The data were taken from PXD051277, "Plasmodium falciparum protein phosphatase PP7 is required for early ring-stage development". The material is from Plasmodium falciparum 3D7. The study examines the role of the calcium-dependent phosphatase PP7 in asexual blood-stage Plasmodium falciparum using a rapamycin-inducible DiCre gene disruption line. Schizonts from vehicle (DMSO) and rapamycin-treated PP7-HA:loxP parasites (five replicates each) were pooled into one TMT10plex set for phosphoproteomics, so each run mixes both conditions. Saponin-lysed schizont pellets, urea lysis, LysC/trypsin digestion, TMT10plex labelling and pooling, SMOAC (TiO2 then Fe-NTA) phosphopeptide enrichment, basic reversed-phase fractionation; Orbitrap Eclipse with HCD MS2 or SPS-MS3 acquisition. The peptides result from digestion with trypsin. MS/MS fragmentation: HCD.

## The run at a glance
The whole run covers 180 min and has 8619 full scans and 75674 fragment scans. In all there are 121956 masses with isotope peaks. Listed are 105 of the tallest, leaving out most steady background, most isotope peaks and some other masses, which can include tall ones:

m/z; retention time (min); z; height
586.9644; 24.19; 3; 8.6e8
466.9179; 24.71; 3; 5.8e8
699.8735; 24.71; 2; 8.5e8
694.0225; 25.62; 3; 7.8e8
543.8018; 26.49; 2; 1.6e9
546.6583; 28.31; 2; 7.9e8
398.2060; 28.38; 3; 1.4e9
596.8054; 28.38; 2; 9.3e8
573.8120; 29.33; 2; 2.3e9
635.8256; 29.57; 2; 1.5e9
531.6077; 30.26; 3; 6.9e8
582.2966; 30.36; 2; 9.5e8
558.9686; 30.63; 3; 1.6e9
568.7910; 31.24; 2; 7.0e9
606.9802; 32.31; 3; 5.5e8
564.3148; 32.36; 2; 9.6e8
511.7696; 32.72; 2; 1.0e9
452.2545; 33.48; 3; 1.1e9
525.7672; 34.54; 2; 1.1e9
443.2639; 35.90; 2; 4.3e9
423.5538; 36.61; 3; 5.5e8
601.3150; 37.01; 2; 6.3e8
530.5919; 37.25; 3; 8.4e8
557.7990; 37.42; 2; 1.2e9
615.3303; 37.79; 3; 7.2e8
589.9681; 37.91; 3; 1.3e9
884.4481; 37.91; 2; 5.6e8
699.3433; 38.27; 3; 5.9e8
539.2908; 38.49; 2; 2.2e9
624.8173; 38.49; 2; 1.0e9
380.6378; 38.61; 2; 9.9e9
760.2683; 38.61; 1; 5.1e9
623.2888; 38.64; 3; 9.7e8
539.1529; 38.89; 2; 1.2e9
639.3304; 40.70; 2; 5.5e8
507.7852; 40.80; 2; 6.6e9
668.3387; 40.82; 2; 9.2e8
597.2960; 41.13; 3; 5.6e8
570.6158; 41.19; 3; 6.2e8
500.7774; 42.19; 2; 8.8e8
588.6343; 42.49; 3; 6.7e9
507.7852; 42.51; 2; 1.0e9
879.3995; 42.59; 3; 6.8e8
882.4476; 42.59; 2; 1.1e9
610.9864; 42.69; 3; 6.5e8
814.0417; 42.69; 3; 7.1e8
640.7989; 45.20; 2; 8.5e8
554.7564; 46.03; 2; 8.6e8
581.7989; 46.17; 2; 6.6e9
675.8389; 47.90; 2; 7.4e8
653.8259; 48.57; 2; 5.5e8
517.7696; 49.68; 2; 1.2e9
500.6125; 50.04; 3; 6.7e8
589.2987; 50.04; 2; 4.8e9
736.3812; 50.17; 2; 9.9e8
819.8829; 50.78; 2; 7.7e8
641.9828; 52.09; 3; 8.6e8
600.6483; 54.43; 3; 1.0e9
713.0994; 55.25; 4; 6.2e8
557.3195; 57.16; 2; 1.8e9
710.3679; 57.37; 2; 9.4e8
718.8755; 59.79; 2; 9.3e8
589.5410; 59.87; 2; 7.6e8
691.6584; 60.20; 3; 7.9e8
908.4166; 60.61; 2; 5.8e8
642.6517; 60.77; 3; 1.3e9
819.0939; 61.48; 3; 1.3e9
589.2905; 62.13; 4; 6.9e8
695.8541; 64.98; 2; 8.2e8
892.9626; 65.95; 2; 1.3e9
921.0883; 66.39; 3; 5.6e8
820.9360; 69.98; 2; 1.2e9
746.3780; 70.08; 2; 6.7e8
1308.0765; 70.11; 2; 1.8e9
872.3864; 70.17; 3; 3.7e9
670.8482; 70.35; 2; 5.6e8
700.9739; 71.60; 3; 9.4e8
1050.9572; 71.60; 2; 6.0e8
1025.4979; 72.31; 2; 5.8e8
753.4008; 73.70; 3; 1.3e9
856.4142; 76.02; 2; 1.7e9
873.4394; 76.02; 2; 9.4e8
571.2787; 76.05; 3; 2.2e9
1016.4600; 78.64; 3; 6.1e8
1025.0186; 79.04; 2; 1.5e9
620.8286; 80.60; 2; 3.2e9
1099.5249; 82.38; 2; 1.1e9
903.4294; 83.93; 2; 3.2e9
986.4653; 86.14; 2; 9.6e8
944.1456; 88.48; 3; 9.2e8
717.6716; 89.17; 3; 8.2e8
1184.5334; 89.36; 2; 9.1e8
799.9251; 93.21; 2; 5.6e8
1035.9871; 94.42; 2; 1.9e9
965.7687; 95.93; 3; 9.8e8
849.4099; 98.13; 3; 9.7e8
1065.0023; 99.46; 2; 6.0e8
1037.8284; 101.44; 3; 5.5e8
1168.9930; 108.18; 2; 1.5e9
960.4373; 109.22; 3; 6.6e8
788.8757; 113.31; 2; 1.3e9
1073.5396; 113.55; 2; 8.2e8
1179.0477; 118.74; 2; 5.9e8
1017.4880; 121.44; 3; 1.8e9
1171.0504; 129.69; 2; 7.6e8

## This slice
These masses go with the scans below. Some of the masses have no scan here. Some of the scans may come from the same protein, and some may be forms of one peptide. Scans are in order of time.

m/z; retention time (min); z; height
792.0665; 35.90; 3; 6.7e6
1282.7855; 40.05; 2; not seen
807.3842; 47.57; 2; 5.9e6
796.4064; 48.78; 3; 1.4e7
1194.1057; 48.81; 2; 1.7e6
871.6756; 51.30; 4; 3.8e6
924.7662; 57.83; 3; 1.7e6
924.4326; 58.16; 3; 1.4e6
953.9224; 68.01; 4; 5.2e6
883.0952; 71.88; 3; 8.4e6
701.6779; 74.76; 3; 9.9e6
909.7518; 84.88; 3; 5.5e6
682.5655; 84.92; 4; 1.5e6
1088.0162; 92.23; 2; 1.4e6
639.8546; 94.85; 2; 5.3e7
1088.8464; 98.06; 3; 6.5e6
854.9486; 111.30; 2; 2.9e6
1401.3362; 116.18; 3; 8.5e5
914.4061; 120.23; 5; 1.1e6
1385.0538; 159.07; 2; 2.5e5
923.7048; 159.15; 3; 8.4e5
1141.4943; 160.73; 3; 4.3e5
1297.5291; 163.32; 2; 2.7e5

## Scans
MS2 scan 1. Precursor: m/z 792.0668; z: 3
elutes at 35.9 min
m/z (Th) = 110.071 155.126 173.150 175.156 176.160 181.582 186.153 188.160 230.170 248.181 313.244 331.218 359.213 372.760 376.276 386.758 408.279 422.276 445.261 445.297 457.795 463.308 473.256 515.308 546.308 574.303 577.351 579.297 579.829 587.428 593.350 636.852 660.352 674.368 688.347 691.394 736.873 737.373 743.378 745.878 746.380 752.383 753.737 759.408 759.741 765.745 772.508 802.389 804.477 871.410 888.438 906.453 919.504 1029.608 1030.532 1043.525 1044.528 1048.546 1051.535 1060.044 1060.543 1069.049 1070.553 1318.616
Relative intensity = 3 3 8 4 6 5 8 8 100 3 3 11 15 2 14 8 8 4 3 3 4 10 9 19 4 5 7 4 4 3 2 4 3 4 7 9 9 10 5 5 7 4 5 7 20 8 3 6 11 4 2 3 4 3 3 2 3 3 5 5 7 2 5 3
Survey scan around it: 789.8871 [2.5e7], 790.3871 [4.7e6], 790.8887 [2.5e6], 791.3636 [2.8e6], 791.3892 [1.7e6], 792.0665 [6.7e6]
Top hit: (tmt)-ENTNNS(ph)K(tmt)EDINNSK(tmt)
Estimated confidence: 99%
Alternatives: -
From: Uncharacterized protein (PF3D7_1460500, Q8IKM7)
Fragment assignments: 230.17 = whole tag, 331.22 = a1, 359.21 = b1, 376.28 = y1, 445.26 = a2, 445.30 = y2-H2O, 463.31 = y2, 473.26 = b2, 546.31 = a3, 574.30 = b3, 577.35 = y3, 660.35 = a4, 674.37 = y4-NH3, 688.35 = b4, 691.39 = y4, 736.87 = b9-H3PO4++, 737.37 = b9-H3PO4++ isotope, 759.41 = precursor-H3PO4+++, 802.39 = b5, 804.48 = y5, 871.41 = b6-H3PO4, 919.50 = y6, 1030.53 = y7-H2O, 1048.55 = y7

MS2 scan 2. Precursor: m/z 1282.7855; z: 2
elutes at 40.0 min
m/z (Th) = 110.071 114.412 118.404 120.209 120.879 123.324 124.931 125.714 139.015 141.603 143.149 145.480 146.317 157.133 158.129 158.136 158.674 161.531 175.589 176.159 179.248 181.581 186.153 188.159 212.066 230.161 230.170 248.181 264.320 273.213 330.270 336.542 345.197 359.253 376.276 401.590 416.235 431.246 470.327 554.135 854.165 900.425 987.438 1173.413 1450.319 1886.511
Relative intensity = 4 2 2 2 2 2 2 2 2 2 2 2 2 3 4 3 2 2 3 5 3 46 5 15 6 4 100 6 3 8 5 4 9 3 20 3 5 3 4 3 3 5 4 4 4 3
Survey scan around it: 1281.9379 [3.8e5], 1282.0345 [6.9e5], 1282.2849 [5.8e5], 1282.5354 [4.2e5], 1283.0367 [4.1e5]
Top hit: unidentified

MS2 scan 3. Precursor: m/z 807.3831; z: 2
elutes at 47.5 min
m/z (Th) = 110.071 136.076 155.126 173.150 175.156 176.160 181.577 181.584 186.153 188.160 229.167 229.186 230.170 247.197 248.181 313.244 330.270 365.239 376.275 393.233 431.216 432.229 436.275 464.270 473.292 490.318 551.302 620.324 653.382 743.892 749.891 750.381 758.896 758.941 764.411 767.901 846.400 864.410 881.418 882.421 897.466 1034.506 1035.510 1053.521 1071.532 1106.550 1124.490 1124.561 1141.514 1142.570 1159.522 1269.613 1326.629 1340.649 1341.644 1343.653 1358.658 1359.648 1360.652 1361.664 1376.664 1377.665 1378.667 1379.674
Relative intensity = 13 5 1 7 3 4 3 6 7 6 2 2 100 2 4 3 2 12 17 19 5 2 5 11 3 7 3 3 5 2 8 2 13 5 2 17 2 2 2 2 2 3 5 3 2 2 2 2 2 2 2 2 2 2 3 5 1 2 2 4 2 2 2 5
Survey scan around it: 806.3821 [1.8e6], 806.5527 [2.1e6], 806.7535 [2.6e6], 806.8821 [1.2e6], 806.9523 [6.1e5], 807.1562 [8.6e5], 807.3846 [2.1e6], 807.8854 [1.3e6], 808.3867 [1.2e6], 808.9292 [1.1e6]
Top hit: (tmt)-YASS(ph)NEYNK(tmt)
Estimated confidence: 95%
Alternatives: -
From: histidinol-phosphate transaminase (PF3D7_0405700, Q8I1X1)
Fragment assignments: 136.08 = Imm-Y, 230.17 = whole tag, 365.24 = a1, 376.28 = y1, 393.23 = b1, 436.28 = a2, 464.27 = b2, 473.29 = y2-NH3, 490.32 = y2, 551.30 = b3, 620.32 = b4-H3PO4, 653.38 = y3, 764.41 = y4-H2O

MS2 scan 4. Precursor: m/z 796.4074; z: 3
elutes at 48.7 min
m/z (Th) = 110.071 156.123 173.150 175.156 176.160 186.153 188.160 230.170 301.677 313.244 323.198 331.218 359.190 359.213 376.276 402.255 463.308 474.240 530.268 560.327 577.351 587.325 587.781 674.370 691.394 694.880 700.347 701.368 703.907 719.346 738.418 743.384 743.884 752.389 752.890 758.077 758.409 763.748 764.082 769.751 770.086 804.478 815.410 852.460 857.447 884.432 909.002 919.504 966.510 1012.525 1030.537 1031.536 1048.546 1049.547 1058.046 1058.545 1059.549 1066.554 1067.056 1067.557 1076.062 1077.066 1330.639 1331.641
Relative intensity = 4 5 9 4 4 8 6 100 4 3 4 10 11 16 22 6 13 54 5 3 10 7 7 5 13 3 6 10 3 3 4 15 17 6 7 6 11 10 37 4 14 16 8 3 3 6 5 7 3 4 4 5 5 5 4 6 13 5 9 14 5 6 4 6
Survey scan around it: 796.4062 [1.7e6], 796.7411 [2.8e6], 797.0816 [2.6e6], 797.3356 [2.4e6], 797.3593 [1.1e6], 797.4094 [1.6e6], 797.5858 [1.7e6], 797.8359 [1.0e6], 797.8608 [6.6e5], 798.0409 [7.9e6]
Top hit: (tmt)-EDINNS(ph)K(tmt)EDINNSK(tmt)
Estimated confidence: 99%
Alternatives: -
From: Uncharacterized protein (PF3D7_1460500, Q8IKM7)
Fragment assignments: 230.17 = whole tag, 331.22 = a1, 359.21 = b1, 376.28 = y1, 463.31 = y2, 474.24 = b2, 560.33 = y3-NH3, 577.35 = y3, 587.33 = b3, 674.37 = y4-NH3, 691.39 = y4, 701.37 = b4, 743.38 = b9-H3PO4++, 743.88 = b9-H3PO4++ isotope, 763.75 = precursor-H3PO4+++, 804.48 = y5, 815.41 = b5, 884.43 = b6-H3PO4, 919.50 = y6, 1030.54 = y7-H2O, 1031.54 = y7-H2O isotope, 1048.55 = y7, 1049.55 = y7 isotope

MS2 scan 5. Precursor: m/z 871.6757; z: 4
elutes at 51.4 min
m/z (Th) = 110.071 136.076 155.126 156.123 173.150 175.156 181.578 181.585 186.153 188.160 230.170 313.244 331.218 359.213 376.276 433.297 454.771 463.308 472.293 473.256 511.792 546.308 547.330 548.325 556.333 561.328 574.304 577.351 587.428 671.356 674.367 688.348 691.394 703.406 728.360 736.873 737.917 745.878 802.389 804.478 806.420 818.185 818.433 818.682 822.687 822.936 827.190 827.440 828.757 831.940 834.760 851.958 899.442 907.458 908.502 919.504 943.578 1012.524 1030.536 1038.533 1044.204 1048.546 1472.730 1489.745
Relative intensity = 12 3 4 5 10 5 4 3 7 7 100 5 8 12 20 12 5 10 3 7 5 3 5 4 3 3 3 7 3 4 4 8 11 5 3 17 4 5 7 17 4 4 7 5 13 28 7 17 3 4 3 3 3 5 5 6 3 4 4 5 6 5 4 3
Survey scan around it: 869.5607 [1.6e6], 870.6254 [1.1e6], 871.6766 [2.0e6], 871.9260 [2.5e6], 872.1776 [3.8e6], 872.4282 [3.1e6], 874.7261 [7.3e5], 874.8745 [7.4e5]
Against scan 4, the neutral mass is about 1096.47 Da heavier. The peaks in common include scan 4's b1, y1, y2, y3, y4, y5, y6 and y7.
Top hit: (tmt)-ENTNNS(ph)K(tmt)EDINNS(ph)K(tmt)EDINNSK(tmt)
Estimated confidence: 99%
Alternatives: -
From: Uncharacterized protein (PF3D7_1460500, Q8IKM7)
Fragment assignments: 230.17 = whole tag, 331.22 = a1, 359.21 = b1, 376.28 = y1, 463.31 = y2, 473.26 = b2, 546.31 = a3, 574.30 = b3, 577.35 = y3, 674.37 = y4-NH3, 688.35 = b4, 691.39 = y4, 703.41 = y8++, 736.87 = b9-H3PO4++, 737.92 = y9-H3PO4++, 802.39 = b5, 804.48 = y5, 851.96 = y11-H3PO4++, 907.46 = b12-H3PO4++, 908.50 = y12-H3PO4++, 919.50 = y6, 1030.54 = y7-H2O, 1048.55 = y7, 1472.73 = b9-H3PO4

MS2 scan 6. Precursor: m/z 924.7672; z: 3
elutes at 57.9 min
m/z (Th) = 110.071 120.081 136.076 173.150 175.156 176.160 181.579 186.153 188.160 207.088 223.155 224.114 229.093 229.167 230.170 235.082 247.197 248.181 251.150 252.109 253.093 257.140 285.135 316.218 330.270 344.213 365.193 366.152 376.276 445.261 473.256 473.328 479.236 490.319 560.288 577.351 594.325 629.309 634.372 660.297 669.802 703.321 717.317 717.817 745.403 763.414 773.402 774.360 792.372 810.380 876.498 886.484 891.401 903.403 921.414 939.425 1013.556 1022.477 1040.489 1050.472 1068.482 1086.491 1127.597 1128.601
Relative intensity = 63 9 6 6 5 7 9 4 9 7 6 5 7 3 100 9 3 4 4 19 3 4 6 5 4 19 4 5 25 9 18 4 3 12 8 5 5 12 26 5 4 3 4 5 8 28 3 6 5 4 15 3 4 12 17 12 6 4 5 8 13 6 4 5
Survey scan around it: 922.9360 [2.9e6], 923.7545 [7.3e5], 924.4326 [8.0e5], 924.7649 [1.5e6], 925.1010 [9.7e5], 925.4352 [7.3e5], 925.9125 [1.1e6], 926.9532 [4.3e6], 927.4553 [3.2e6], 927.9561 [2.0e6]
Top hit: (tmt)-NESS(ph)YEFHNNINHIEGSNK(tmt) selected as M+1
Estimated confidence: 98%
Alternatives: -
From: Nucleolar complex protein 4, putative (PF3D7_1317900, Q8IED7)
Fragment assignments: 110.07 = Imm-H, 120.08 = Imm-F, 136.08 = Imm-Y, 223.16 = int. HI-CO, 224.11 = int. HN-CO, 229.09 = int. NN, 230.17 = whole tag, 251.15 = int. HI, 252.11 = int. HN, 257.14 = int. FH-CO, 285.14 = int. FH, 316.22 = a1, 344.21 = b1, 365.19 = int. INH, 366.15 = int. HNN, 376.28 = y1, 445.26 = a2, 473.26 = b2, 479.24 = int. HNNI, 490.32 = y2, 560.29 = b3, 577.35 = y3, 629.31 = b4-H3PO4, 634.37 = y4, 660.30 = b9-H3PO4++, 717.32 = b10-H3PO4++, 717.82 = b10-H3PO4++ isotope, 745.40 = y5-H2O, 763.41 = y5, 792.37 = b5-H3PO4, 876.50 = y6, 921.41 = b6-H3PO4, 1013.56 = y7, 1068.48 = b7-H3PO4, 1127.60 = y8, 1128.60 = y8 isotope

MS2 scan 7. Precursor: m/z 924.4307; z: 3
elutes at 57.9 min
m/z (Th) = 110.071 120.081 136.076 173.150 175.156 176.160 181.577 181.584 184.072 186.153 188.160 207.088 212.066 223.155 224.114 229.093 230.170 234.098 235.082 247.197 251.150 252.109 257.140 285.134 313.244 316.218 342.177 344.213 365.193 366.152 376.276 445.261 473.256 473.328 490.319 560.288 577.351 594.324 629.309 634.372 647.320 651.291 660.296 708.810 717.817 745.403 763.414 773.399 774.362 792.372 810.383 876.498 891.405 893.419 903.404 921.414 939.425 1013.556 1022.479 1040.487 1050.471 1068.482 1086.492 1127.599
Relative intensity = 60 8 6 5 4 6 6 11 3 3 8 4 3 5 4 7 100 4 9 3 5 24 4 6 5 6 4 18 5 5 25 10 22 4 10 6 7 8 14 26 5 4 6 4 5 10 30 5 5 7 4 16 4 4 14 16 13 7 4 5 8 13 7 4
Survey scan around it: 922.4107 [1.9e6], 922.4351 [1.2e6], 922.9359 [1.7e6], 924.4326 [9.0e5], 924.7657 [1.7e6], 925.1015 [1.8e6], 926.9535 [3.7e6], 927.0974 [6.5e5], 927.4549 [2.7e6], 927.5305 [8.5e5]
Top hit: (tmt)-NESS(ph)YEFHNNINHIEGSNK(tmt)
Estimated confidence: 98%
Alternatives: -
From: Nucleolar complex protein 4, putative (PF3D7_1317900, Q8IED7)
Fragment assignments: 110.07 = Imm-H, 120.08 = Imm-F, 136.08 = Imm-Y, 223.16 = int. HI-CO, 224.11 = int. HN-CO, 229.09 = int. NN, 230.17 = whole tag, 251.15 = int. HI, 252.11 = int. HN, 257.14 = int. FH-CO, 285.13 = int. FH, 316.22 = a1, 342.18 = int. NNI, 344.21 = b1, 365.19 = int. INH, 366.15 = int. HNN, 376.28 = y1, 445.26 = a2, 473.26 = b2, 490.32 = y2, 560.29 = b3, 577.35 = y3, 629.31 = b4-H3PO4, 634.37 = y4, 660.30 = b9-H3PO4++, 745.40 = y5-H2O, 763.41 = y5, 792.37 = b5-H3PO4, 876.50 = y6, 921.41 = b6-H3PO4, 1013.56 = y7, 1068.48 = b7-H3PO4, 1127.60 = y8

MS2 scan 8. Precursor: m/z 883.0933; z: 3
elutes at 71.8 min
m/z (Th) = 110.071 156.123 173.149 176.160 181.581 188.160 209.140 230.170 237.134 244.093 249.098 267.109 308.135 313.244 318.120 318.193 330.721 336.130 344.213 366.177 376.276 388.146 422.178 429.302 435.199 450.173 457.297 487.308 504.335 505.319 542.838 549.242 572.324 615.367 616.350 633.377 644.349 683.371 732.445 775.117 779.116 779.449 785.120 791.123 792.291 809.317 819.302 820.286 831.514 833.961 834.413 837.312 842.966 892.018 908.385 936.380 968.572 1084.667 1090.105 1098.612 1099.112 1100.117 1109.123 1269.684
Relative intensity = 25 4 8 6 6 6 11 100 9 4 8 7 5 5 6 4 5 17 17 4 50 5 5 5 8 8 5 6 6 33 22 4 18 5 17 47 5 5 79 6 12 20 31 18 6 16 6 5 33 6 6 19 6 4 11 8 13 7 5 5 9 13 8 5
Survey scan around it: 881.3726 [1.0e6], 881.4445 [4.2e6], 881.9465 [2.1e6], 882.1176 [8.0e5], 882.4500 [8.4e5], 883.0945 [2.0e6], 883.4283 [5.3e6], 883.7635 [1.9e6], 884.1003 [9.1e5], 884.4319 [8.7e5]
Top hit: (tmt)-NIDK(tmt)S(ph)SS(ph)DIS(ph)LERQK(tmt)
Estimated confidence: 20%
Alternatives: (tmt)-NIDK(tmt)S(ph)S(ph)SDIS(ph)LERQK(tmt) (15%); (tmt)-NIDK(tmt)SS(ph)S(ph)DIS(ph)LERQK(tmt) (15%)
Same sequence; the site is what is uncertain.
From: Uncharacterized protein (PF3D7_1460500, Q8IKM7), if the peptide is right
Fragment assignments for the leading candidate: 230.17 = whole tag, 330.72 = y3++, 344.21 = b1, 376.28 = y1, 429.30 = a2, 457.30 = b2, 487.31 = y2-NH3, 504.34 = y2, 542.84 = y7-H3PO4++, 572.32 = b3, 1084.67 = y7-H3PO4

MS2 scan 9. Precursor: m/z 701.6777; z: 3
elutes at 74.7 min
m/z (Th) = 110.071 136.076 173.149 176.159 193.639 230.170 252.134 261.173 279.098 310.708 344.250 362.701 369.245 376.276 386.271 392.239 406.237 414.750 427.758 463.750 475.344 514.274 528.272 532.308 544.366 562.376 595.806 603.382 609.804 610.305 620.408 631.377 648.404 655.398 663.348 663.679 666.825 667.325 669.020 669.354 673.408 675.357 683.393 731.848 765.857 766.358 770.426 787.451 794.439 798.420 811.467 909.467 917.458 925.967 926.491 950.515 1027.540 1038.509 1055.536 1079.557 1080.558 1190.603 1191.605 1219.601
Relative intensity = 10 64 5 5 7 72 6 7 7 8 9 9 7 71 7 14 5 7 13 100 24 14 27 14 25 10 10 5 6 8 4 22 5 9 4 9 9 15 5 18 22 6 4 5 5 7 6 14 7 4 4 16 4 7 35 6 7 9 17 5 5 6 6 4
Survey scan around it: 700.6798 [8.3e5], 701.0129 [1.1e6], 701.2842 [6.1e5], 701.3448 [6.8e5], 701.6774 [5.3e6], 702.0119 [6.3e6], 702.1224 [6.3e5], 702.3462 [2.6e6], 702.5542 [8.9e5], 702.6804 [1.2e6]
Top hit: (tmt)-RYVYDEYNES(ph)VK(tmt)
Estimated confidence: 99%
Alternatives: -
From: histidinol-phosphate transaminase (PF3D7_0405700, Q8I1X1)
Fragment assignments: 136.08 = Imm-Y, 193.64 = b1++, 230.17 = whole tag, 279.10 = int. YD, 376.28 = y1, 386.27 = b1, 406.24 = b4++, 463.75 = b5++, 475.34 = y2, 528.27 = b6++, 532.31 = b2-NH3, 544.37 = y3-H3PO4, 609.80 = b7++, 610.31 = b7++ isotope, 620.41 = a3, 631.38 = b3-NH3, 648.40 = b3, 666.83 = b8++, 667.33 = b8++ isotope, 669.02 = precursor-H3PO4+++, 673.41 = y4-H3PO4, 765.86 = b10-H3PO4++, 766.36 = b10-H3PO4++ isotope, 787.45 = y5-H3PO4, 794.44 = b4-NH3, 811.47 = b4, 909.47 = b5-NH3, 926.49 = b5, 950.52 = y6-H3PO4, 1027.54 = a6, 1038.51 = b6-NH3, 1055.54 = b6, 1079.56 = y7-H3PO4, 1080.56 = y7-H3PO4 isotope

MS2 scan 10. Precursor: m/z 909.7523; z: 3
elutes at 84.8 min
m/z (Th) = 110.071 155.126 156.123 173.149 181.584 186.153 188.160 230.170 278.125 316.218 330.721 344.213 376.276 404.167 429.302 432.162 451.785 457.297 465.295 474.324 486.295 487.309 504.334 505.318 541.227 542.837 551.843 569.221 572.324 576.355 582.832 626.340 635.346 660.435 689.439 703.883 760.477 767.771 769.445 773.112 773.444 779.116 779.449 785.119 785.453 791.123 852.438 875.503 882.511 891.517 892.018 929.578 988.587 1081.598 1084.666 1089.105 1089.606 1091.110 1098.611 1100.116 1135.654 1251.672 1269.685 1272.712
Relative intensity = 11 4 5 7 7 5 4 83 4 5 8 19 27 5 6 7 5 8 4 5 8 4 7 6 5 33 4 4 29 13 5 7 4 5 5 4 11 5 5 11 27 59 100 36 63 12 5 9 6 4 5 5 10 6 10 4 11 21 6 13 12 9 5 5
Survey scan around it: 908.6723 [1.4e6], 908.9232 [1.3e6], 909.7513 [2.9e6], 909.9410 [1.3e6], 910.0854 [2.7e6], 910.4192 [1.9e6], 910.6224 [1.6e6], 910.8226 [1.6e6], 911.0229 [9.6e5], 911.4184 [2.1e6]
Top hit: (tmt)-NIDK(tmt)S(ph)S(ph)S(ph)DIS(ph)LERQK(tmt)
Estimated confidence: 95%
Alternatives: -
From: Uncharacterized protein (PF3D7_1460500, Q8IKM7)
Fragment assignments: 230.17 = whole tag, 316.22 = a1, 330.72 = y3++, 344.21 = b1, 376.28 = y1, 429.30 = a2, 451.79 = y5++, 457.30 = b2, 465.30 = b4++, 486.30 = y6-H3PO4++, 487.31 = y2-NH3, 504.33 = y2, 542.84 = y7-H3PO4++, 572.32 = b3, 660.44 = y3, 929.58 = b4, 1084.67 = y7-H3PO4

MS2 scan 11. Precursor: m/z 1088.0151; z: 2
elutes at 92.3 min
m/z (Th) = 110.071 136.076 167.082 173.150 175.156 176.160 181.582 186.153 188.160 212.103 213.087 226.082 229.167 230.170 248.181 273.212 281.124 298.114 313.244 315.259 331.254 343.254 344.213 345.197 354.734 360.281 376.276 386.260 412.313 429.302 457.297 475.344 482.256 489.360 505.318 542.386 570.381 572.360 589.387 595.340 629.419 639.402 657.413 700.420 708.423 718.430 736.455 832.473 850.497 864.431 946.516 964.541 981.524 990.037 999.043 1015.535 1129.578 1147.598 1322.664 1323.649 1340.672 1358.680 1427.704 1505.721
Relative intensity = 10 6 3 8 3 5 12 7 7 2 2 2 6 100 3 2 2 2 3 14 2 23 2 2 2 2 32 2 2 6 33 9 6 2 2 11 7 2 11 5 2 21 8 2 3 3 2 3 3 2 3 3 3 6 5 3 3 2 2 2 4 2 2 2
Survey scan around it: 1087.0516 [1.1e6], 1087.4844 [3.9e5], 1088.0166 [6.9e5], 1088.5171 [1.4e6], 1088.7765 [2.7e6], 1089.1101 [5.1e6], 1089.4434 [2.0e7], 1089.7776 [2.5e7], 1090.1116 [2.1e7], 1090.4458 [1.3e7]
Top hit: (tmt)-LNIS(ph)PNNS(ph)NNENVK(tmt)
Estimated confidence: 99%
Alternatives: -
From: Nucleolar complex protein 4, putative (PF3D7_1317900, Q8IED7)
Fragment assignments: 212.10 = int. PN, 230.17 = whole tag, 315.26 = a1, 343.25 = b1, 376.28 = y1, 429.30 = a2, 457.30 = b2, 475.34 = y2, 542.39 = a3, 570.38 = b3, 572.36 = y3-NH3, 589.39 = y3, 639.40 = b4-H3PO4, 700.42 = y4-H2O, 718.43 = y4, 736.46 = b5-H3PO4, 832.47 = y5, 850.50 = b6-H3PO4, 946.52 = y6, 964.54 = b7-H3PO4, 1015.54 = y7-H3PO4, 1129.58 = y8-H3PO4, 1340.67 = y10-H3PO4

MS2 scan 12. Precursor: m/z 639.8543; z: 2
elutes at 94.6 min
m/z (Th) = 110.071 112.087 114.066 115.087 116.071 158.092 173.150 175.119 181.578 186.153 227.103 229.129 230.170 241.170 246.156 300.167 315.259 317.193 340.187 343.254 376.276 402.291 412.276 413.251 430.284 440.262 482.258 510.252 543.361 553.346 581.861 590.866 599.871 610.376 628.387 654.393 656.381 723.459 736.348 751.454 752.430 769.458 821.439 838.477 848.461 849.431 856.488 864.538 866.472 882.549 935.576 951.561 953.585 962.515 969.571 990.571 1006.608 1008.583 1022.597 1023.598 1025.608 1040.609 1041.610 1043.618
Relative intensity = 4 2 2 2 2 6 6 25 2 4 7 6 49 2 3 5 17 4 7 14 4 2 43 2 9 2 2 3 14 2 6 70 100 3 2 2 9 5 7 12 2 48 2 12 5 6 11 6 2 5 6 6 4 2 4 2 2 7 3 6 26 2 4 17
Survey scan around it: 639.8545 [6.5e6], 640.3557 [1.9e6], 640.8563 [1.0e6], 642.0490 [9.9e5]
Top hit: (tmt)-IS(ph)PEILAAR
Estimated confidence: 99%
Alternatives: -
From: Nascent polypeptide-associated complex subunit beta (PF3D7_1426100, Q8ILK2)
Fragment assignments: 112.09 = Imm-R-NH3, 158.09 = y1-NH3, 175.12 = y1, 227.10 = int. PE, 229.13 = y2-NH3, 230.17 = whole tag, 246.16 = y2, 300.17 = y3-NH3, 315.26 = a1, 317.19 = y3, 340.19 = int. PEI, 343.25 = b1, 412.28 = b2-H3PO4, 413.25 = y4-NH3, 482.26 = a2, 510.25 = b2, 543.36 = y5, 590.87 = precursor-H3PO4++, 654.39 = y6-H2O, 736.35 = b4, 751.45 = b5-H3PO4, 752.43 = y7-NH3, 769.46 = y7, 821.44 = a5, 838.48 = y8-H3PO4, 849.43 = b5, 864.54 = b6-H3PO4, 935.58 = b7-H3PO4, 962.52 = b6, 1006.61 = b8-H3PO4

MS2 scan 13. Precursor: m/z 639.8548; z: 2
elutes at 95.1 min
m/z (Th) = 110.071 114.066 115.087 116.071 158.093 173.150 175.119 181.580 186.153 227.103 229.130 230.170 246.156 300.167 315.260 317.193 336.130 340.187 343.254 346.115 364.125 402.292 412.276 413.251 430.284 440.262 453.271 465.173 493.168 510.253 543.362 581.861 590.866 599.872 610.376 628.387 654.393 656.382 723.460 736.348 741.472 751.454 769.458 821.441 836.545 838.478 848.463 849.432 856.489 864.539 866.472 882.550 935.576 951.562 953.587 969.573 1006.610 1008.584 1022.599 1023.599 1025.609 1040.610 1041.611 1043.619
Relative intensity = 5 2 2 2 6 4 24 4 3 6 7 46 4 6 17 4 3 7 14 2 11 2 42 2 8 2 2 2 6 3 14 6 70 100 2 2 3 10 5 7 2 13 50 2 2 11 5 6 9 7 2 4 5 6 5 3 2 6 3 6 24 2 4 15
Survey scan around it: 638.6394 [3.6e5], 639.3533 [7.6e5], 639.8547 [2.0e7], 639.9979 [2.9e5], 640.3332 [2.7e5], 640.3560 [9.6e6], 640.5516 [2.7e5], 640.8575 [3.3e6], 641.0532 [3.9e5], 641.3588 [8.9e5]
The same precursor as scan 12. Recurring here: that scan's b2, b4, b5, y1, y2, y3, y5 and y7.
Top hit: (tmt)-IS(ph)PEILAAR
Estimated confidence: 99%
Alternatives: -
From: Nascent polypeptide-associated complex subunit beta (PF3D7_1426100, Q8ILK2)
Fragment assignments: 158.09 = y1-NH3, 175.12 = y1, 227.10 = int. PE, 229.13 = y2-NH3, 230.17 = whole tag, 246.16 = y2, 300.17 = y3-NH3, 315.26 = a1, 317.19 = y3, 340.19 = int. PEI, 343.25 = b1, 412.28 = b2-H3PO4, 413.25 = y4-NH3, 453.27 = int. PEIL, 510.25 = b2, 543.36 = y5, 590.87 = precursor-H3PO4++, 654.39 = y6-H2O, 736.35 = b4, 751.45 = b5-H3PO4, 769.46 = y7, 821.44 = a5, 838.48 = y8-H3PO4, 849.43 = b5, 864.54 = b6-H3PO4, 935.58 = b7-H3PO4, 1006.61 = b8-H3PO4

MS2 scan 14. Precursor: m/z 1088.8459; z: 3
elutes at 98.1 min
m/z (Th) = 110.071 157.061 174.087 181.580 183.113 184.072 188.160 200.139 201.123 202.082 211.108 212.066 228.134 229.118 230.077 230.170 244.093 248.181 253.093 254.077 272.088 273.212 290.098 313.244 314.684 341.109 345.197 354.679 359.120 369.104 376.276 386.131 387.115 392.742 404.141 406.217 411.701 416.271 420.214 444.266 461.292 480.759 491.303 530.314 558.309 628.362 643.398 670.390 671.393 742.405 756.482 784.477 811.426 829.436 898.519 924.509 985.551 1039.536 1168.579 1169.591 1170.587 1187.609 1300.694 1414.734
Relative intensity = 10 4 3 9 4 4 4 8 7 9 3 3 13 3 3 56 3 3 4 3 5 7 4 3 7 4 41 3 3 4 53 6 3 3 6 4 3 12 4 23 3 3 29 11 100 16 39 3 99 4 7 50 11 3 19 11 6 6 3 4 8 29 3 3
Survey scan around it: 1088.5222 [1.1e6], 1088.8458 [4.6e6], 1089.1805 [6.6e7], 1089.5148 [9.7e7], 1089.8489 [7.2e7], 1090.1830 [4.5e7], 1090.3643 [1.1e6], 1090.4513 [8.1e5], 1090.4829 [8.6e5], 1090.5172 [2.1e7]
Top hit: (tmt)-DVNLINNM(ox)N(deam)SDMDFSDDMLLENTK(tmt) selected as M+1
Estimated confidence: 25%
Alternatives: (tmt)-DVNLINNMNSDMDFSDDM(ox)LLENTK(tmt) selected as M+2 (10%); (tmt)-DVNLINNM(ox)NSDMDFSDDMLLEN(deam)TK(tmt) selected as M+1 (10%); (tmt)-DVNLINN(deam)M(ox)NSDMDFSDDMLLENTK(tmt) selected as M+1 (10%)
From: Nucleolar complex protein 4, putative (PF3D7_1317900, Q8IED7), if the peptide is right
Fragment assignments for the leading candidate: 200.14 = int. NL-CO, 228.13 = int. NL, 230.17 = whole tag, 244.09 = int. EN, 345.20 = b1, 376.28 = y1, 416.27 = a2, 444.27 = b2, 530.31 = a3, 558.31 = b3, 643.40 = a4, 671.39 = b4, 756.48 = a5, 784.48 = b5, 898.52 = b6

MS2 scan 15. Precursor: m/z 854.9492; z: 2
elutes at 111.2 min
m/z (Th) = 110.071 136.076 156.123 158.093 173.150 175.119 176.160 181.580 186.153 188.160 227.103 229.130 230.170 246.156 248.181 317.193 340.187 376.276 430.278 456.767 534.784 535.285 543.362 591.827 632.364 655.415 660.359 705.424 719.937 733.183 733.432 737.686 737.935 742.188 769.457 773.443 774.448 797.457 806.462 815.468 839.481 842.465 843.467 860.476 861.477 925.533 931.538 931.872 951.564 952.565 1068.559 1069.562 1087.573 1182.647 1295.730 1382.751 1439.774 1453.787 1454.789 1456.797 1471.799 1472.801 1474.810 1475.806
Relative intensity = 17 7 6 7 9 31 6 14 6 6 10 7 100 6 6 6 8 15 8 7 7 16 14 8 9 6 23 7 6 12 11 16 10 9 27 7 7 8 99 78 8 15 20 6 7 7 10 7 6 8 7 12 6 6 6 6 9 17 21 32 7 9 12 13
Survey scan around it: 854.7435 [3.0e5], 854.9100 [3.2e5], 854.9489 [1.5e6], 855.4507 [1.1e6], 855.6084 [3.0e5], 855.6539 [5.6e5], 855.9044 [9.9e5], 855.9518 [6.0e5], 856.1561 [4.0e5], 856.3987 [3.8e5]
Against scan 13, the neutral mass is about 430.19 Da heavier. Recurring here: scan 13's y1, y2, y3, y5 and y7. Shifted by that mass: scan 13's b1 to 773.44 (b4 here).
Top hit: (ac)-MEK(tmt)IS(ph)PEILAAR
Estimated confidence: 99%
Alternatives: -
From: Nascent polypeptide-associated complex subunit beta (PF3D7_1426100, Q8ILK2)
Fragment assignments: 158.09 = y1-NH3, 175.12 = y1, 229.13 = y2-NH3, 230.17 = whole tag, 246.16 = y2, 317.19 = y3, 430.28 = y4, 534.78 = b7-H3PO4++, 543.36 = y5, 632.36 = a3, 660.36 = b3, 769.46 = y7, 773.44 = b4, 842.47 = b5-H3PO4, 951.56 = y9-H3PO4, 1068.56 = b7-H3PO4

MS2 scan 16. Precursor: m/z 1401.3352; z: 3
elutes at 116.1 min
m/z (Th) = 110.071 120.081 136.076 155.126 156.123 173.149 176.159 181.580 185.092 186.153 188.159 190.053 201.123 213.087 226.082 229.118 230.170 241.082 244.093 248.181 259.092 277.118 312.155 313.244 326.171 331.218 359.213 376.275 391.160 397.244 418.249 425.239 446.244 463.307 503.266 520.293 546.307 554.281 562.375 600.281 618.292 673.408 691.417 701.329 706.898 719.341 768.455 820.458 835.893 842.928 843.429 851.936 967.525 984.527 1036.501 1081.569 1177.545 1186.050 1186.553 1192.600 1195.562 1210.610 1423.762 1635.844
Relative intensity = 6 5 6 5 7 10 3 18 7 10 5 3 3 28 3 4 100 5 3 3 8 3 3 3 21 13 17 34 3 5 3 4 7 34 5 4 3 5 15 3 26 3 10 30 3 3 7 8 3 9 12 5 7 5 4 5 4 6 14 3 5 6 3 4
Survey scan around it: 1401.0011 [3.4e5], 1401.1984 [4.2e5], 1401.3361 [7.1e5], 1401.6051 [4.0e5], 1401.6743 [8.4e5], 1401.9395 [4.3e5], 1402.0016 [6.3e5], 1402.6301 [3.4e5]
Top hit: (tmt)-ESGDT(ph)PK(tmt)REEDEQEANDVPDLVENFEEVSK(tmt)
Estimated confidence: 99%
Alternatives: -
From: Nascent polypeptide-associated complex subunit beta (PF3D7_1426100, Q8ILK2)
Fragment assignments: 120.08 = Imm-F, 185.09 = int. PD-CO, 201.12 = int. DL-CO, 213.09 = int. PD, 226.08 = int. EN-H2O, 229.12 = int. DL, 230.17 = whole tag, 241.08 = int. EE-H2O, 244.09 = int. EN, 259.09 = int. EE, 277.12 = int. FE, 312.16 = int. DVP, 326.17 = int. PDL, 331.22 = a1, 359.21 = b1, 376.28 = y1, 391.16 = int. ENF, 418.25 = a2, 425.24 = int. VPDL, 446.24 = b2, 463.31 = y2, 503.27 = b3, 554.28 = int. PDLVE, 562.38 = y3, 600.28 = b4-H2O, 618.29 = b4, 673.41 = y4-H2O, 691.42 = y4, 701.33 = b5-H3PO4, 820.46 = y5, 842.93 = b11-H3PO4++, 843.43 = b11-H3PO4++ isotope, 967.53 = y6, 984.53 = int. PK(tmt)REED, 1081.57 = y7, 1186.05 = b17-H3PO4++, 1186.55 = b17-H3PO4++ isotope, 1192.60 = y8-H2O, 1210.61 = y8

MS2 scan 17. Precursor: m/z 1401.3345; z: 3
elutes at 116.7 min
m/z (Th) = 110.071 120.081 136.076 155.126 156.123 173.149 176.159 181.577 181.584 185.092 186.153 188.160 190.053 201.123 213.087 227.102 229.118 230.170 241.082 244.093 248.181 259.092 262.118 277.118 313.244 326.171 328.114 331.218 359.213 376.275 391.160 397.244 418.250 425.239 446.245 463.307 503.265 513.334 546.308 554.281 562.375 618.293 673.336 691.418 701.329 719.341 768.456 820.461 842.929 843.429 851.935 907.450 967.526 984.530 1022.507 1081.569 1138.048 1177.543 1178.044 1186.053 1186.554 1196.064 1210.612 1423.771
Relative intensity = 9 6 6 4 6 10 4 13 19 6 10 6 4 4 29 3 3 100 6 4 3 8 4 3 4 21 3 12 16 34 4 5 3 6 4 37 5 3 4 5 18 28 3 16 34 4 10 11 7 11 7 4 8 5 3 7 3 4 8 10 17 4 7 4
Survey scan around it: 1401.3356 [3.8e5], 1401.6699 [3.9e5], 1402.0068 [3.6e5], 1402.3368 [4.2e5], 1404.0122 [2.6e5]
The same precursor as scan 16. Recurring here: scan 16's y1, y2, y3, y4, y5, y6, y7 and y8.
Top hit: (tmt)-ESGDT(ph)PK(tmt)REEDEQEANDVPDLVENFEEVSK(tmt)
Estimated confidence: 99%
Alternatives: -
From: Nascent polypeptide-associated complex subunit beta (PF3D7_1426100, Q8ILK2)
Fragment assignments: 120.08 = Imm-F, 185.09 = int. PD-CO, 201.12 = int. DL-CO, 213.09 = int. PD, 229.12 = int. DL, 230.17 = whole tag, 241.08 = int. EE-H2O, 244.09 = int. EN, 259.09 = int. EE, 262.12 = int. NF, 277.12 = int. FE, 326.17 = int. PDL, 331.22 = a1, 359.21 = b1, 376.28 = y1, 391.16 = int. ENF, 418.25 = a2, 425.24 = int. VPDL, 446.25 = b2, 463.31 = y2, 503.27 = b3, 554.28 = int. PDLVE, 562.38 = y3, 618.29 = b4, 691.42 = y4, 701.33 = b5-H3PO4, 820.46 = y5, 842.93 = b11-H3PO4++, 843.43 = b11-H3PO4++ isotope, 907.45 = b12-H3PO4++, 967.53 = y6, 984.53 = int. PK(tmt)REED, 1081.57 = y7, 1186.05 = b17-H3PO4++, 1186.55 = b17-H3PO4++ isotope, 1210.61 = y8

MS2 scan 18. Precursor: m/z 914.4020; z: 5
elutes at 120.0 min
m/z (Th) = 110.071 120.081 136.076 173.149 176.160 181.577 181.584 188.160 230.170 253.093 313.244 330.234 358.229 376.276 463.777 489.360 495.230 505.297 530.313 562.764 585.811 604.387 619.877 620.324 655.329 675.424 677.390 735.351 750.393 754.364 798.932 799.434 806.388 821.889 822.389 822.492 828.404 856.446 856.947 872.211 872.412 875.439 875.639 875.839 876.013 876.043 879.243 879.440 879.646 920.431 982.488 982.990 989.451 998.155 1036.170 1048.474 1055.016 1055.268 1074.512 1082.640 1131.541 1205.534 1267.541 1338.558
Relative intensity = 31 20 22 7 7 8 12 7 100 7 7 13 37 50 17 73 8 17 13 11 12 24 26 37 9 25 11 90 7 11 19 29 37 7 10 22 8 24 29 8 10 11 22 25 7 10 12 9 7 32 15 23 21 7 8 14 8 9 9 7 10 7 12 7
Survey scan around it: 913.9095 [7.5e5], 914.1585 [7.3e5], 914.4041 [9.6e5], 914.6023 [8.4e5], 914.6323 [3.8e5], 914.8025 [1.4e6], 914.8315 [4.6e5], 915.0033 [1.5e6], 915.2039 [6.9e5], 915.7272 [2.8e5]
Top hit: (tmt)-QFDDANS(ph)YDNS(ph)DK(tmt)GDQGEHDDNEDRFLFADLK(tmt)
Estimated confidence: 95%
Alternatives: -
From: Tetratricopeptide repeat protein (PF3D7_0609900, C6KSU6)
Fragment assignments: 110.07 = Imm-H, 120.08 = Imm-F, 136.08 = Imm-Y, 230.17 = whole tag, 253.09 = int. HD, 330.23 = a1, 358.23 = b1, 376.28 = y1, 489.36 = y2, 505.30 = b2, 530.31 = int. DK(tmt)G, 604.39 = y3, 619.88 = y8++, 620.32 = b3, 655.33 = y14+++, 675.42 = y4, 677.39 = y9++, 735.35 = b4, 798.93 = y11++, 799.43 = y11++ isotope, 806.39 = b5, 822.49 = y5, 856.45 = y12++, 856.95 = y12++ isotope, 920.43 = b6, 982.49 = y14++, 982.99 = y14++ isotope, 989.45 = b7-H3PO4, 1082.64 = y7, 1267.54 = b9-H3PO4

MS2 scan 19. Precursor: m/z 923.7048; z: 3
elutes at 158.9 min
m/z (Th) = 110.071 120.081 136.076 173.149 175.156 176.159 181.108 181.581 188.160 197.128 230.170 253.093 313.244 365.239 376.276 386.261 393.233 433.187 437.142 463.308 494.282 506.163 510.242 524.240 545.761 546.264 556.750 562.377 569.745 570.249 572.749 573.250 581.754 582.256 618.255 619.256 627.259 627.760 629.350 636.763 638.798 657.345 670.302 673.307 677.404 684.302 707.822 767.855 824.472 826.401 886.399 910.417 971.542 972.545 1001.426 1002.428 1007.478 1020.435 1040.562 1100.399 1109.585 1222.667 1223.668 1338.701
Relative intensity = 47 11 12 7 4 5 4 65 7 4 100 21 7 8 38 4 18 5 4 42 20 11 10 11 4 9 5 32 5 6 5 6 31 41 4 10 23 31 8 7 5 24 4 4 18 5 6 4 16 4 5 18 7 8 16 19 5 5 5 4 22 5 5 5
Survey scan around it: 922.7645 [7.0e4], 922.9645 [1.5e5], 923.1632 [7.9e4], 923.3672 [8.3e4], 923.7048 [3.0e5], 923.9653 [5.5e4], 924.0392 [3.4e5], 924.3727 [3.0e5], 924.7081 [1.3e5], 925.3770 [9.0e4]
Top hit: (tmt)-YTYC(cam)S(ph)DHDIS(ph)S(ph)FFDVSK(tmt)
Estimated confidence: 98%
Alternatives: -
From: tRNA(Phe) 7-[(3-amino-3-carboxypropyl)-4-demethylwyosine(37)-N(4)]-methyltransferase (PF3D7_1018600, Q8IJL6)
Fragment assignments: 110.07 = Imm-H, 120.08 = Imm-F, 136.08 = Imm-Y, 230.17 = whole tag, 365.24 = a1, 376.28 = y1, 393.23 = b1, 463.31 = y2, 494.28 = b2, 562.38 = y3, 569.75 = b7-H3PO4++, 570.25 = b7-H3PO4++ isotope, 627.26 = b8-H3PO4++, 627.76 = b8-H3PO4++ isotope, 629.35 = a3, 657.35 = b3, 677.40 = y4, 824.47 = y5, 886.40 = b5-H3PO4, 971.54 = y6, 972.55 = y6 isotope, 1001.43 = b6-H3PO4, 1002.43 = b6-H3PO4 isotope, 1040.56 = y7-H3PO4

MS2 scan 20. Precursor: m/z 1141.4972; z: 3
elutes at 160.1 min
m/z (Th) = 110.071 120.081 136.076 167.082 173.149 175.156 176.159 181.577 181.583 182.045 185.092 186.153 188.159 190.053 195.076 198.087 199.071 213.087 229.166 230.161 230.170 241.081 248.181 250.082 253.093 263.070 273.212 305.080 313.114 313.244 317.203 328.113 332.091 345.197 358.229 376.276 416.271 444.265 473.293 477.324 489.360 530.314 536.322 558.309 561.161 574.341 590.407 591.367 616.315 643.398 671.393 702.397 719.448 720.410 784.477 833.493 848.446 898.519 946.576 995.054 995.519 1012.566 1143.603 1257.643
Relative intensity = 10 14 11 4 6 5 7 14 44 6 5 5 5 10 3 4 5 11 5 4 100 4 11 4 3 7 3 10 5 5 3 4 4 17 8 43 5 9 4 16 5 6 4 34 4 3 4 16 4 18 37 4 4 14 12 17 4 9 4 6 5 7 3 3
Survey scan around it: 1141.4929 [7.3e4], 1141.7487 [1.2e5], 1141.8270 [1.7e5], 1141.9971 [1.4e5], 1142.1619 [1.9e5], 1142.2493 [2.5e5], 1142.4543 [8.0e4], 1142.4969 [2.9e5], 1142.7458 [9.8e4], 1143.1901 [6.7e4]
Top hit: (tmt)-DVNLINNMNS(ph)DMDFS(ph)DDM(ox)LLENTK(tmt)
Estimated confidence: 60%
Alternatives: (tmt)-DVNLINNMNS(ph)DM(ox)DFS(ph)DDMLLENTK(tmt) (40%)
Same sequence; the site is what is uncertain.
From: Nucleolar complex protein 4, putative (PF3D7_1317900, Q8IED7)
Fragment assignments for the leading candidate: 120.08 = Imm-F, 230.16 = y2-H2O++, 230.17 = whole tag, 263.07 = int. DM(ox), 317.20 = a1, 345.20 = b1, 376.28 = y1, 416.27 = a2, 444.27 = b2, 477.32 = y2, 530.31 = a3, 558.31 = b3, 574.34 = y3-NH3, 591.37 = y3, 643.40 = a4, 671.39 = b4, 702.40 = y4-H2O, 720.41 = y4, 784.48 = b5, 833.49 = y5, 898.52 = b6, 946.58 = y6, 1012.57 = b7, 1143.60 = b8, 1257.64 = b9

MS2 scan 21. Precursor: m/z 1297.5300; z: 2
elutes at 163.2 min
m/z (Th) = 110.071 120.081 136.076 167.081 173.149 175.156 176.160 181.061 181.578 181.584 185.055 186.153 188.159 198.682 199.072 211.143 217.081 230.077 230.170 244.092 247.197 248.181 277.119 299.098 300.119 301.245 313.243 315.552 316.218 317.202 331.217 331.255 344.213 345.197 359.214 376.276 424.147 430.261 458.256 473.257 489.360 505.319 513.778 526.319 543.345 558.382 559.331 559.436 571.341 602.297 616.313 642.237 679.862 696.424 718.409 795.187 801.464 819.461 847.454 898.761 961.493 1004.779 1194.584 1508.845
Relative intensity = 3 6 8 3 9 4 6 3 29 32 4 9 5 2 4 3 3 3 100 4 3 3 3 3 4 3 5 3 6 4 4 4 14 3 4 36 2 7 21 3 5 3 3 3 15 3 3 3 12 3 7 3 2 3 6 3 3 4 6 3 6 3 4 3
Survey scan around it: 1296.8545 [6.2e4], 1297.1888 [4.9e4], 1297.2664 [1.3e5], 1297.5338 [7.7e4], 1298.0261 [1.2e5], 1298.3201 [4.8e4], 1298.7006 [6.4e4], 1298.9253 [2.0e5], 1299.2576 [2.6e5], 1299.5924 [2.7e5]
Top hit: (tmt)-NNIFENY(ph)YS(ph)DDSSS(ph)IK(tmt)
Estimated confidence: 10%
Alternatives: (tmt)-NNIFENYYSDDS(ph)S(ph)S(ph)IK(tmt) (10%); (tmt)-NNIFENYYS(ph)DDS(ph)SS(ph)IK(tmt) (10%); (tmt)-NNIFENYYS(ph)DDSS(ph)S(ph)IK(tmt) (5%)
Same sequence; the site is what is uncertain.
From: Nucleolar complex protein 4, putative (PF3D7_1317900, Q8IED7), if the peptide is right
Fragment assignments for the leading candidate: 120.08 = Imm-F, 136.08 = Imm-Y, 230.17 = whole tag, 316.22 = a1, 344.21 = b1, 376.28 = y1, 430.26 = a2, 458.26 = b2, 489.36 = y2, 543.35 = a3, 558.38 = y3-H3PO4, 571.34 = b3, 718.41 = b4, 819.46 = a5, 847.45 = b5, 961.49 = b6

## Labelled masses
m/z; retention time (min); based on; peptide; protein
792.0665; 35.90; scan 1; (tmt)-ENTNNS(ph)K(tmt)EDINNSK(tmt); Uncharacterized protein (Q8IKM7)
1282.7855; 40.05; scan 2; unknown; -
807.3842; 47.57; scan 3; (tmt)-YASS(ph)NEYNK(tmt); histidinol-phosphate transaminase (Q8I1X1)
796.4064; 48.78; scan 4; (tmt)-EDINNS(ph)K(tmt)EDINNSK(tmt); Uncharacterized protein (Q8IKM7)
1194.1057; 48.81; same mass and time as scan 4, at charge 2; (tmt)-EDINNS(ph)K(tmt)EDINNSK(tmt); Uncharacterized protein (Q8IKM7)
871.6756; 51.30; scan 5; (tmt)-ENTNNS(ph)K(tmt)EDINNS(ph)K(tmt)EDINNSK(tmt); Uncharacterized protein (Q8IKM7)
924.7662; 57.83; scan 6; (tmt)-NESS(ph)YEFHNNINHIEGSNK(tmt) selected as M+1; Nucleolar complex protein 4, putative (Q8IED7)
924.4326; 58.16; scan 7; (tmt)-NESS(ph)YEFHNNINHIEGSNK(tmt); Nucleolar complex protein 4, putative (Q8IED7)
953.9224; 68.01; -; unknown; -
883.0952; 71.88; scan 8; (tmt)-NIDK(tmt)S(ph)SS(ph)DIS(ph)LERQK(tmt) (only a guess); Uncharacterized protein (Q8IKM7), if the peptide is right
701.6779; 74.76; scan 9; (tmt)-RYVYDEYNES(ph)VK(tmt); histidinol-phosphate transaminase (Q8I1X1)
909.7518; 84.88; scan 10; (tmt)-NIDK(tmt)S(ph)S(ph)S(ph)DIS(ph)LERQK(tmt); Uncharacterized protein (Q8IKM7)
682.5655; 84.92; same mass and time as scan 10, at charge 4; (tmt)-NIDK(tmt)S(ph)S(ph)S(ph)DIS(ph)LERQK(tmt); Uncharacterized protein (Q8IKM7)
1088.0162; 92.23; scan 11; (tmt)-LNIS(ph)PNNS(ph)NNENVK(tmt); Nucleolar complex protein 4, putative (Q8IED7)
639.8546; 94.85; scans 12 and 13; (tmt)-IS(ph)PEILAAR; Nascent polypeptide-associated complex subunit beta (Q8ILK2)
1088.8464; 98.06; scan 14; (tmt)-DVNLINNM(ox)N(deam)SDMDFSDDMLLENTK(tmt) selected as M+1 (only a guess); Nucleolar complex protein 4, putative (Q8IED7), if the peptide is right
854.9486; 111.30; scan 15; (ac)-MEK(tmt)IS(ph)PEILAAR; Nascent polypeptide-associated complex subunit beta (Q8ILK2)
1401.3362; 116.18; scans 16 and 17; (tmt)-ESGDT(ph)PK(tmt)REEDEQEANDVPDLVENFEEVSK(tmt); Nascent polypeptide-associated complex subunit beta (Q8ILK2)
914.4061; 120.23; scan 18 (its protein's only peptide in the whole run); (tmt)-QFDDANS(ph)YDNS(ph)DK(tmt)GDQGEHDDNEDRFLFADLK(tmt); Tetratricopeptide repeat protein (C6KSU6) (rests on one peptide)
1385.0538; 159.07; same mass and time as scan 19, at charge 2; (tmt)-YTYC(cam)S(ph)DHDIS(ph)S(ph)FFDVSK(tmt); tRNA(Phe) 7-[(3-amino-3-carboxypropyl)-4-demethylwyosine(37)-N(4)]-methyltransferase (Q8IJL6)
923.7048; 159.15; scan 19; (tmt)-YTYC(cam)S(ph)DHDIS(ph)S(ph)FFDVSK(tmt); tRNA(Phe) 7-[(3-amino-3-carboxypropyl)-4-demethylwyosine(37)-N(4)]-methyltransferase (Q8IJL6)
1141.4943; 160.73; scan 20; (tmt)-DVNLINNMNS(ph)DMDFS(ph)DDM(ox)LLENTK(tmt) (site uncertain); Nucleolar complex protein 4, putative (Q8IED7)
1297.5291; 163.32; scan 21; (tmt)-NNIFENY(ph)YS(ph)DDSSS(ph)IK(tmt) (only a guess); Nucleolar complex protein 4, putative (Q8IED7), if the peptide is right

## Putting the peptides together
- Scans 1, 4, 5 and 10: 4 peptides of Uncharacterized protein (PF3D7_1460500, Q8IKM7). These scans cover residues 11-25 and 627-647 of its 1632 residues. Scan 8 may belong here too.
- Scans 3 and 9: 2 peptides of histidinol-phosphate transaminase (PF3D7_0405700, Q8I1X1). These scans cover residues 1183-1194 and 2043-2051 of its 2415 residues.
- Scans 6, 7, 11 and 20: 3 peptides of Nucleolar complex protein 4, putative (PF3D7_1317900, Q8IED7). These scans cover residues 444-467, 613-626 and 827-845 of its 974 residues. Scans 14 and 21 may belong here too.
- Scans 12, 13, 15, 16 and 17: 3 peptides of Nascent polypeptide-associated complex subunit beta (PF3D7_1426100, Q8ILK2). These scans cover residues 1-12 and 141-170 of its 171 residues.